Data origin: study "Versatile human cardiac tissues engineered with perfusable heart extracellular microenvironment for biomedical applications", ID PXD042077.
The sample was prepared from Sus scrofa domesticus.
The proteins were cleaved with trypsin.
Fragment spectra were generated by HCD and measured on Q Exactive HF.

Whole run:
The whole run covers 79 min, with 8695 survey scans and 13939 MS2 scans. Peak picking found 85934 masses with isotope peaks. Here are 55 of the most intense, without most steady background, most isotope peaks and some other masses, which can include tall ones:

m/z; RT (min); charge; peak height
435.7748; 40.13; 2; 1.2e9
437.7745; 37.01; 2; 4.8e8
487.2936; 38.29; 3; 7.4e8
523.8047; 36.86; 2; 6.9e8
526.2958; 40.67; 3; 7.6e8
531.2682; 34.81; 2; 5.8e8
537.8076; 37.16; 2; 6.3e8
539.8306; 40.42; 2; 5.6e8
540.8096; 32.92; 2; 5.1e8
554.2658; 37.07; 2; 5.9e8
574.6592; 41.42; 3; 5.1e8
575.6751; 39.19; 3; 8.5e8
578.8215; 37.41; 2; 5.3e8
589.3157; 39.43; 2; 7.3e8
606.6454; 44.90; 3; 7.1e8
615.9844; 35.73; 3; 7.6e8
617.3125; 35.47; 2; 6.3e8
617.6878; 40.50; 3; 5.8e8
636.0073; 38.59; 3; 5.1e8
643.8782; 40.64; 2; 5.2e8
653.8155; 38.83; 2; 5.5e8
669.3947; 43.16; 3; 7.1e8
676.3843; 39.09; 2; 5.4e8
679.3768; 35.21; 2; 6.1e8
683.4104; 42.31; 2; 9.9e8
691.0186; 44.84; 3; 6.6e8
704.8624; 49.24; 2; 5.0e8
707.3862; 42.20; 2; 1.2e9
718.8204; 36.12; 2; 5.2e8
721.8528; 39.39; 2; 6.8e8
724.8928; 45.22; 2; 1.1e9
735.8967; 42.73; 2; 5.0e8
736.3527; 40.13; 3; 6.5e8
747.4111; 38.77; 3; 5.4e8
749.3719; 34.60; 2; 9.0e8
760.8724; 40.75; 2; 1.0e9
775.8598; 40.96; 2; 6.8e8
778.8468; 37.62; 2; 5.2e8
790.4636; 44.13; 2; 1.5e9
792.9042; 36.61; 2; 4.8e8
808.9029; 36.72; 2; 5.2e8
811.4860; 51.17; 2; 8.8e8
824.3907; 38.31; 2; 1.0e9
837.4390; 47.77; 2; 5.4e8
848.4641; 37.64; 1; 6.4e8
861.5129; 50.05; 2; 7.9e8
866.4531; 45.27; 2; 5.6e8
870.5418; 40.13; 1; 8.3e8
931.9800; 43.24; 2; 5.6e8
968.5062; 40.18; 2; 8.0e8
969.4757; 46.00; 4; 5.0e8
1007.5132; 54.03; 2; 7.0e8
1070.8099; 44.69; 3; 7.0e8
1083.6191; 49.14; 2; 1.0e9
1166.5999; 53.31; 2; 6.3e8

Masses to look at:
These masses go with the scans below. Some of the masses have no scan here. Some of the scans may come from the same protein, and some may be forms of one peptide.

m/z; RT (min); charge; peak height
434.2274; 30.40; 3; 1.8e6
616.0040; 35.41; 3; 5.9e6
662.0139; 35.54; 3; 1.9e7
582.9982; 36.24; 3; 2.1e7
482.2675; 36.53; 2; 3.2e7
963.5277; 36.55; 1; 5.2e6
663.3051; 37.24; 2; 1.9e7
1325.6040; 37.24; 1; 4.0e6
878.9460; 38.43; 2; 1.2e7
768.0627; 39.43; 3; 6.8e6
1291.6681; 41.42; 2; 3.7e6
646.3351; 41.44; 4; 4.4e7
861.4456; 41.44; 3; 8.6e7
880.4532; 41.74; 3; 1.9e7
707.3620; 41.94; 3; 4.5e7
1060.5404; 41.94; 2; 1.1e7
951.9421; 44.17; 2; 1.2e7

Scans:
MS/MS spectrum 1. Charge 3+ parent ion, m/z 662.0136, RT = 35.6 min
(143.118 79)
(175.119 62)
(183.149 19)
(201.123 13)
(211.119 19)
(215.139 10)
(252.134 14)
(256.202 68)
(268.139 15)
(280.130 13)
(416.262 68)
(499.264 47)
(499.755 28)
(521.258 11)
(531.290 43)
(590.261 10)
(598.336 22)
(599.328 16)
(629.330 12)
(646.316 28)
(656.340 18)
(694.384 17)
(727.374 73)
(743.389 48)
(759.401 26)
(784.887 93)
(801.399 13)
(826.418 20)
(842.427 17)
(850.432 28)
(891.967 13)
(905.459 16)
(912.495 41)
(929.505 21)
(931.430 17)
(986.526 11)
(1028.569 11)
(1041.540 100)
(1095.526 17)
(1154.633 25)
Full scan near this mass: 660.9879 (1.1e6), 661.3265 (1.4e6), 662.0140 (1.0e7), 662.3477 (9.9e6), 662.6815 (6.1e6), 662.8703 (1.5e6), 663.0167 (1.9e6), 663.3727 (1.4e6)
Fragment ions: [(175.119, "y1"), (416.262, "y3"), (531.290, "y4"), (646.316, "y5"), (759.401, "y6"), (986.526, "y8"), (629.330, "y10^2"), (743.389, "y12^2"), (850.432, "y14^2"), (499.264, "b4"), (598.336, "b5"), (727.374, "b6"), (499.755, "b8^2"), (784.887, "b13^2"), (905.459, "b15^2"), (268.139, "b2-NH3"), (1095.526, "b9-NH3"), (656.340, "parent-NH3^3")]
Proposed sequence: [+57.0215]-ARVDVERDNLLDDLQR
Probability: 0.70
Competing matches: none

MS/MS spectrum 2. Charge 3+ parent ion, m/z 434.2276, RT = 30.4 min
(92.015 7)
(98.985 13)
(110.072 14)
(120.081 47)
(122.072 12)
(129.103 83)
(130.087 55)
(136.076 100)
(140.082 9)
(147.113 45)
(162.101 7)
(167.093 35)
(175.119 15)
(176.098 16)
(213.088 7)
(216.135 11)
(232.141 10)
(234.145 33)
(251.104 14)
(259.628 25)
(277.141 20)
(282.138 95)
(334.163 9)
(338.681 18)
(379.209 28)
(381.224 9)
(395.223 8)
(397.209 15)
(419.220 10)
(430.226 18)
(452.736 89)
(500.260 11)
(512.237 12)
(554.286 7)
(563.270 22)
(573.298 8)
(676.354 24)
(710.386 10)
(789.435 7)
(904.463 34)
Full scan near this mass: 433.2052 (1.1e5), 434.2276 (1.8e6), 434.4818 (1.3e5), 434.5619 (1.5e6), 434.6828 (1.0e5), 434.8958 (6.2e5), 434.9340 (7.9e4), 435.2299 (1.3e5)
Fragment ions: [(147.113, "y1"), (234.145, "y2"), (397.209, "y3"), (512.237, "y4"), (176.098, "b2^2"), (563.270, "b4"), (282.138, "b4^2"), (676.354, "b5"), (338.681, "b5^2"), (789.435, "b6"), (395.223, "b6^2"), (904.463, "b7"), (452.736, "b7^2"), (129.103, "y1-H2O"), (130.087, "y1-NH3"), (216.135, "y2-H2O"), (334.163, "b2-NH3"), (167.093, "a1"), (213.088, "PD internal"), (251.104, "YS internal"), (554.286, "PDLID internal"), (110.072, "immonium H"), (136.076, "immonium Y")]
Proposed sequence: [+57.0215]-HRPDLIDYSK
Probability: 0.40
Competing matches: H[+57.0215]RPDLIDYSK - 0.30
These differ only in where the modification sits.

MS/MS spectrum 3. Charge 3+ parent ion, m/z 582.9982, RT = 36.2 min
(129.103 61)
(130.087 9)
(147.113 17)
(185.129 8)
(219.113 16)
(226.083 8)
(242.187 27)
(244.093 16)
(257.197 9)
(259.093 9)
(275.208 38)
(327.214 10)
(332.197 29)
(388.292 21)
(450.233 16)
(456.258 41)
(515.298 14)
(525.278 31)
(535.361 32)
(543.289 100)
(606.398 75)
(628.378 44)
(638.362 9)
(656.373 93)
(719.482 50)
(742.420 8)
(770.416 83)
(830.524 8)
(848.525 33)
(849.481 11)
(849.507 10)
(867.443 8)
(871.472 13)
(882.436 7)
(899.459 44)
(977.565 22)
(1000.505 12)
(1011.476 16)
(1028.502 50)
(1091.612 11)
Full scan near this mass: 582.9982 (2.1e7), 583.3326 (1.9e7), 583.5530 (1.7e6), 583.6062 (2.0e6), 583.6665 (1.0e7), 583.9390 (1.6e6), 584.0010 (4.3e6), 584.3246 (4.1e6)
Fragment ions: [(147.113, "y1"), (275.208, "y2"), (388.292, "y3"), (535.361, "y4"), (606.398, "y5"), (719.482, "y6"), (848.525, "y7"), (977.565, "y8"), (1091.612, "y9"), (327.214, "b2"), (456.258, "b3"), (543.289, "b4"), (656.373, "b5"), (770.416, "b6"), (899.459, "b7"), (450.233, "b7^2"), (1028.502, "b8"), (129.103, "y1-H2O"), (130.087, "y1-NH3"), (257.197, "y2-H2O"), (525.278, "b4-H2O"), (638.362, "b5-H2O"), (882.436, "b7-NH3"), (1011.476, "b8-NH3"), (628.378, "a5"), (742.420, "a6"), (1000.505, "a8"), (185.129, "IA internal"), (219.113, "AF internal"), (226.083, "NE-H2O internal"), (242.187, "LK internal"), (244.093, "NE internal"), (259.093, "EE internal"), (332.197, "IAF internal")]
Proposed sequence: [+57.0215]-RIESLNEEIAFLKK
Probability: 0.75
Competing matches: none

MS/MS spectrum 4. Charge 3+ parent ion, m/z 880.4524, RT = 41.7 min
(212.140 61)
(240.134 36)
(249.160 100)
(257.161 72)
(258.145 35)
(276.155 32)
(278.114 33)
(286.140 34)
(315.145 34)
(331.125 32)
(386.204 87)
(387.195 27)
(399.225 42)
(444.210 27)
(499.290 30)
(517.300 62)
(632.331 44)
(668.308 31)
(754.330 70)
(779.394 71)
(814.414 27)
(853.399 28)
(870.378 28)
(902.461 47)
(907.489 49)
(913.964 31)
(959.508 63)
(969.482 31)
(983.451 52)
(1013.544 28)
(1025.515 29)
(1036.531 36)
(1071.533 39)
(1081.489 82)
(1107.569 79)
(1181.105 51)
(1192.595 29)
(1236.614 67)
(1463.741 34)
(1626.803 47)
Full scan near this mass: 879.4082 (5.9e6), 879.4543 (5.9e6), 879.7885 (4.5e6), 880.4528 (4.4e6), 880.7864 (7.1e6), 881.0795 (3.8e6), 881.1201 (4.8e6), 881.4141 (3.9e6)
Fragment ions: [(276.155, "y2"), (517.300, "y4"), (632.331, "y5"), (779.394, "y6"), (907.489, "y7"), (1036.531, "y8"), (1107.569, "y9"), (1236.614, "y10"), (1463.741, "y12"), (1626.803, "y13"), (913.964, "y15^2"), (257.161, "b2"), (386.204, "b3"), (499.290, "b4"), (1013.544, "b8"), (258.145, "y2-H2O"), (969.482, "y16-NH3^2"), (240.134, "b2-NH3"), (278.114, "YN internal"), (315.145, "WQ internal")]
Proposed sequence: [+57.0215]-AKELWQSIYNLEAEKFDLQEK
Probability: 0.70
Competing matches: none

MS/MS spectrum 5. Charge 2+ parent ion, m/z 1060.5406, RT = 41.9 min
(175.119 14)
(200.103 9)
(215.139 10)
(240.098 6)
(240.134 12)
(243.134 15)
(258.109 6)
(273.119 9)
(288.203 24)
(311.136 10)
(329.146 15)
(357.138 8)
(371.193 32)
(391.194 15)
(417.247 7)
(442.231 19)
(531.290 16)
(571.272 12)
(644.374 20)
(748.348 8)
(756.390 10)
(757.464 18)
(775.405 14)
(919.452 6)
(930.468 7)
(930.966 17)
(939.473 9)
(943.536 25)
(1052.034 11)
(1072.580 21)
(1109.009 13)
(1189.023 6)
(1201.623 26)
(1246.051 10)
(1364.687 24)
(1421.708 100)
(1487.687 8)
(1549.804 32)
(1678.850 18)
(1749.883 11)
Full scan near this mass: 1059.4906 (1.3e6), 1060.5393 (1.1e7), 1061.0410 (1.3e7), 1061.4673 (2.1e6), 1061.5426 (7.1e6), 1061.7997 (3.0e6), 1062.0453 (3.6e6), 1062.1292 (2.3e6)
Fragment ions: [(175.119, "y1"), (288.203, "y2"), (417.247, "y3"), (531.290, "y4"), (644.374, "y5"), (757.464, "y6"), (943.536, "y7"), (1072.580, "y8"), (1201.623, "y9"), (1364.687, "y10"), (1421.708, "y11"), (1549.804, "y12"), (775.405, "y12^2"), (1678.850, "y13"), (1749.883, "y14"), (939.473, "y15^2"), (243.134, "b2"), (371.193, "b3"), (442.231, "b4"), (571.272, "b5"), (756.390, "b7"), (919.452, "b8"), (930.468, "y15-H2O^2"), (930.966, "y15-NH3^2"), (215.139, "a2"), (1052.034, "parent-NH3^2"), (200.103, "QA internal"), (240.098, "EQ-H2O internal"), (258.109, "EQ internal"), (311.136, "EQA-H2O internal"), (329.146, "EQA internal")]
Proposed sequence: LEQAEKGYEEWLLNEIR
Probability: 0.99
Competing matches: none

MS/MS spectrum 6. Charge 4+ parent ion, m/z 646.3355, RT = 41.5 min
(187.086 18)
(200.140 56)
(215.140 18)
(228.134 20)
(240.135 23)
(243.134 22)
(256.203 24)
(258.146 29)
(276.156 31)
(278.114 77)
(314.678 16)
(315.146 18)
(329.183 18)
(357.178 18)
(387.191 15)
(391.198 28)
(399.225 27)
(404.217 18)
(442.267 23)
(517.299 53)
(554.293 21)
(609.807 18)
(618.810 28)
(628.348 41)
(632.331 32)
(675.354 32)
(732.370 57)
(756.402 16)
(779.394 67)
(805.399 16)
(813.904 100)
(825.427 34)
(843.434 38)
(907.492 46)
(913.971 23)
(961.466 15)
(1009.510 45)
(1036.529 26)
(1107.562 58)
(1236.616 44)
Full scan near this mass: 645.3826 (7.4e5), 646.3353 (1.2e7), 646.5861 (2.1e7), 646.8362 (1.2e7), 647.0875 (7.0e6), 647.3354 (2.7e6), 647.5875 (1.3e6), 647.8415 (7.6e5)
Fragment ions: [(276.156, "y2"), (404.217, "y3"), (517.299, "y4"), (632.331, "y5"), (779.394, "y6"), (907.492, "y7"), (1036.529, "y8"), (1107.562, "y9"), (554.293, "y9^2"), (1236.616, "y10"), (618.810, "y10^2"), (675.354, "y11^2"), (732.370, "y12^2"), (813.904, "y13^2"), (913.971, "y15^2"), (200.140, "b2"), (329.183, "b3"), (442.267, "b4"), (628.348, "b5"), (314.678, "b5^2"), (756.402, "b6"), (843.434, "b7"), (258.146, "y2-H2O"), (387.191, "y3-NH3"), (609.807, "y10-H2O^2"), (805.399, "y13-NH3^2"), (825.427, "b7-H2O"), (215.140, "EL-CO internal"), (228.134, "NL internal"), (243.134, "EL internal"), (278.114, "YN internal"), (315.146, "WQ internal"), (357.178, "NLE internal"), (391.198, "IYN internal")]
Proposed sequence: AKELWQSIYNLEAEKFDLQEK
Probability: 0.99
Competing matches: none

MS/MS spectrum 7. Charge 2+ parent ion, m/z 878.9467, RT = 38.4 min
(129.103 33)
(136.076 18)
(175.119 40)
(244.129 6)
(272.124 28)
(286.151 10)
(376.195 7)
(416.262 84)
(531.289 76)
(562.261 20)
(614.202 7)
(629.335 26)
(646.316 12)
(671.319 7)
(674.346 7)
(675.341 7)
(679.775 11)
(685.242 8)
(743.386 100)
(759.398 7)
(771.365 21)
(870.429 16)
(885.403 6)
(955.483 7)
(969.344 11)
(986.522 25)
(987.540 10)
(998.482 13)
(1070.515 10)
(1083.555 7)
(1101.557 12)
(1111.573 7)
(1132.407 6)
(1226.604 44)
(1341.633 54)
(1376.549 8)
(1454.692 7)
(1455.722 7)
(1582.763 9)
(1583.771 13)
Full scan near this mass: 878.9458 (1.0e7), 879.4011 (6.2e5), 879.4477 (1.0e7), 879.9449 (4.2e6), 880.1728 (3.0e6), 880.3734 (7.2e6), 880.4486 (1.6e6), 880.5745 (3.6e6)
Fragment ions: [(175.119, "y1"), (416.262, "y3"), (531.289, "y4"), (646.316, "y5"), (759.398, "y6"), (986.522, "y8"), (1101.557, "y9"), (629.335, "y10^2"), (743.386, "y12^2"), (272.124, "b2"), (771.365, "b6"), (885.403, "b7"), (998.482, "b8"), (1111.573, "b9"), (1226.604, "b10"), (1341.633, "b11"), (671.319, "b11^2"), (1454.692, "b12"), (1582.763, "b13"), (286.151, "y2-NH3"), (1083.555, "y9-H2O"), (1583.771, "y13-NH3"), (129.103, "a1"), (244.129, "a2"), (870.429, "parent-NH3^2")]
Proposed sequence: [+57.0215]-VDVERDNLLDDLQR
Probability: 0.60
Competing matches: none

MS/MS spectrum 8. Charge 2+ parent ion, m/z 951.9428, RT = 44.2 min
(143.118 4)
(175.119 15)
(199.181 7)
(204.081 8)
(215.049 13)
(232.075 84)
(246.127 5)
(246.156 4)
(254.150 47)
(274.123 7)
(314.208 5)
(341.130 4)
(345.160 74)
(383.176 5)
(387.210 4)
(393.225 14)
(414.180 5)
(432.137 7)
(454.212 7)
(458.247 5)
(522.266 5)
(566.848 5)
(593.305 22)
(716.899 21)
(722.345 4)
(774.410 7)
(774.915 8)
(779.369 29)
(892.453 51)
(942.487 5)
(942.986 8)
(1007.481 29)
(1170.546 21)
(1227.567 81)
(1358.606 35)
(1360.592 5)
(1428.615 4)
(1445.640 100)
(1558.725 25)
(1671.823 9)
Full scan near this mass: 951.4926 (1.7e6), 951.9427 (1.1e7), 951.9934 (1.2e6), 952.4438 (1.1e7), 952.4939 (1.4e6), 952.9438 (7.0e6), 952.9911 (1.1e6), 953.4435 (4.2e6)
Fragment ions: [(175.119, "y1"), (246.156, "y2"), (393.225, "y3"), (522.266, "y4"), (593.305, "y5"), (722.345, "y6"), (779.369, "y7"), (892.453, "y8"), (1007.481, "y9"), (1170.546, "y10"), (1227.567, "y11"), (1358.606, "y12"), (1445.640, "y13"), (1558.725, "y14"), (232.075, "b2"), (345.160, "b3"), (458.247, "b4"), (1428.615, "y13-NH3"), (204.081, "a2"), (246.127, "C[+57.0215]L-CO internal"), (274.123, "C[+57.0215]L internal"), (314.208, "LIS internal"), (387.210, "C[+57.0215]LI internal")]
Proposed sequence: AC[+57.0215]LISMGYDLGEAEFAR
Probability: 0.99
Competing matches: none

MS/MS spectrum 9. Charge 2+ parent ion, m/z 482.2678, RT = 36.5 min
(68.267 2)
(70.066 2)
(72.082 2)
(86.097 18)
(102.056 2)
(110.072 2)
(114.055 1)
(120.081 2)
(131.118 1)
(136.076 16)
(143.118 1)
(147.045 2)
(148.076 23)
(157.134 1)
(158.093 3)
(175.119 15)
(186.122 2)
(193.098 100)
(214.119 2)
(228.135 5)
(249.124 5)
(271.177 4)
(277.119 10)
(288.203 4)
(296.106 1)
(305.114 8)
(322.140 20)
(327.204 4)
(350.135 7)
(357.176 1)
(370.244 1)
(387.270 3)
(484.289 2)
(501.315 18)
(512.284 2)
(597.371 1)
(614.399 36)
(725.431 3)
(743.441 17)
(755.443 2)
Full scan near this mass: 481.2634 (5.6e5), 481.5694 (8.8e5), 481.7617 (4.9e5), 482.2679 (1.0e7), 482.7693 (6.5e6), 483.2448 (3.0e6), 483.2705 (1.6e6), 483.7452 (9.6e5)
Fragment ions: [(175.119, "y1"), (288.203, "y2"), (387.270, "y3"), (501.315, "y4"), (614.399, "y5"), (743.441, "y6"), (350.135, "b2"), (158.093, "y1-NH3"), (271.177, "y2-NH3"), (370.244, "y3-NH3"), (484.289, "y4-NH3"), (597.371, "y5-NH3"), (725.431, "y6-H2O"), (193.098, "a1"), (322.140, "a2"), (186.122, "NV-CO internal"), (214.119, "NV internal"), (228.135, "IN internal"), (327.204, "INV internal"), (357.176, "EIN internal"), (72.082, "immonium V"), (86.097, "immonium L/I"), (102.056, "immonium E"), (136.076, "immonium Y")]
Proposed sequence: [+57.0215]-YEINVLR
Probability: 0.85
Competing matches: none

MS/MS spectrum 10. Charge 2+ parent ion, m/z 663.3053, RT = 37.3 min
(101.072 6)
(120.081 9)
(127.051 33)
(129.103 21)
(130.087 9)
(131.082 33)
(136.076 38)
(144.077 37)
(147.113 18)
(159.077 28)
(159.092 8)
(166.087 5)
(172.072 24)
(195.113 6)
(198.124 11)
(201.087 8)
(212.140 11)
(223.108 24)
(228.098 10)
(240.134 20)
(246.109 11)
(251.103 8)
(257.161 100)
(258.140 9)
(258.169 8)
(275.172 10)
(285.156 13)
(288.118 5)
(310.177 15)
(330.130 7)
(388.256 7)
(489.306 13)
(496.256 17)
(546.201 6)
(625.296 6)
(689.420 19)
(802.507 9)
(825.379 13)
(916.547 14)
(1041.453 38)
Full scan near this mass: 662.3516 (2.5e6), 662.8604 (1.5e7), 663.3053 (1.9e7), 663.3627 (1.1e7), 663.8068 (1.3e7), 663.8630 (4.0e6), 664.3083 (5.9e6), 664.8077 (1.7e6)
Fragment ions: [(147.113, "y1"), (310.177, "y2"), (496.256, "y3"), (625.296, "y4"), (825.379, "y6"), (1041.453, "y8"), (172.072, "b1"), (285.156, "b2"), (129.103, "y1-H2O"), (130.087, "y1-NH3"), (144.077, "a1"), (257.161, "a2"), (201.087, "EA internal"), (288.118, "SEA internal"), (330.130, "EAE internal"), (136.076, "immonium Y"), (159.092, "immonium W")]
Proposed sequence: [+57.0215]-NISEAEEWYK
Probability: 0.90
Competing matches: none

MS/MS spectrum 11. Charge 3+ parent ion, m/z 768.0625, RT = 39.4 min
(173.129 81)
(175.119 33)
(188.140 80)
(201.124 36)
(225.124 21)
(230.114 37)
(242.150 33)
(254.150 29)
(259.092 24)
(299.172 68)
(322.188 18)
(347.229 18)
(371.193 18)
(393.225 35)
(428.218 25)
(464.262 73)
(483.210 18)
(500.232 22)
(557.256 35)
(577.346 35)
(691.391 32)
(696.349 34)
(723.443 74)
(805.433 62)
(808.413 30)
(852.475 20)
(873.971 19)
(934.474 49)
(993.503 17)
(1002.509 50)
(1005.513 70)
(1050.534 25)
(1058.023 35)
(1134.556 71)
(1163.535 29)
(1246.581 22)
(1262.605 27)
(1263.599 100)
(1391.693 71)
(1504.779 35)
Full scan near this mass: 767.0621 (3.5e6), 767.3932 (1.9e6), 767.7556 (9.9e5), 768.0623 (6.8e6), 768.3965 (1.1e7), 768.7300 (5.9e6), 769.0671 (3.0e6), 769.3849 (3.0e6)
Fragment ions: [(175.119, "y1"), (322.188, "y2"), (393.225, "y3"), (464.262, "y4"), (577.346, "y5"), (691.391, "y6"), (805.433, "y7"), (934.474, "y8"), (1005.513, "y9"), (1134.556, "y10"), (1263.599, "y11"), (1391.693, "y12"), (696.349, "y12^2"), (1504.779, "y13"), (1002.509, "y17^2"), (299.172, "b2"), (428.218, "b3"), (557.256, "b4"), (1246.581, "y11-NH3"), (808.413, "y14-NH3^2"), (993.503, "y17-H2O^2"), (1058.023, "y18-NH3^2"), (242.150, "IQ internal"), (259.092, "EE internal"), (371.193, "EIQ internal")]
Proposed sequence: [+57.0215]-LQEEIQLKEEAENNLAAFR
Probability: 0.60
Competing matches: none

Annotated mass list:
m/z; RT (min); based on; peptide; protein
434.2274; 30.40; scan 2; [+57.0215]-HRPDLIDYSK (only a guess); ACTN2, if the peptide is right
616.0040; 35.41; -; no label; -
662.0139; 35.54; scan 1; [+57.0215]-ARVDVERDNLLDDLQR (uncertain); DES, if the peptide is right
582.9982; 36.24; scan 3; [+57.0215]-RIESLNEEIAFLKK (uncertain); DES, if the peptide is right
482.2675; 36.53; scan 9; [+57.0215]-YEINVLR; Tnnt2
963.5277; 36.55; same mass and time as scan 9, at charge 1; [+57.0215]-YEINVLR; Tnnt2
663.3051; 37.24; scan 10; [+57.0215]-NISEAEEWYK; DES
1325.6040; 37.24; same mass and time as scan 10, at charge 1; [+57.0215]-NISEAEEWYK; DES
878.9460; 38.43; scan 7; [+57.0215]-VDVERDNLLDDLQR (uncertain); DES, if the peptide is right
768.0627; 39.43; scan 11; [+57.0215]-LQEEIQLKEEAENNLAAFR (uncertain); DES, if the peptide is right
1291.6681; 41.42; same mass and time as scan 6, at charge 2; AKELWQSIYNLEAEKFDLQEK; Tnnt2
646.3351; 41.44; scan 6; AKELWQSIYNLEAEKFDLQEK; Tnnt2
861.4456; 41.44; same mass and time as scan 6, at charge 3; AKELWQSIYNLEAEKFDLQEK; Tnnt2
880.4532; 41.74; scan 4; [+57.0215]-AKELWQSIYNLEAEKFDLQEK (uncertain); Tnnt2, if the peptide is right
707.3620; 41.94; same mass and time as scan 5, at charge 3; LEQAEKGYEEWLLNEIR; ACTN2
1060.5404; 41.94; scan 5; LEQAEKGYEEWLLNEIR; ACTN2
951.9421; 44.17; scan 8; AC[+57.0215]LISMGYDLGEAEFAR; ACTN2

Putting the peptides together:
- Scans 5 and 8: 2 peptides of F-actin cross-linking protein (ACTN2, F1RHL9). These scans cover residues 378-394 and 780-796 of its 894 residues. Scan 2 may belong here too.
- Scans 6 and 9: 2 peptides of Troponin T, cardiac muscle (Tnnt2, H8WGD3). These scans cover residues 242-262 and 268-274 of its 297 residues. Scan 4 may belong here too.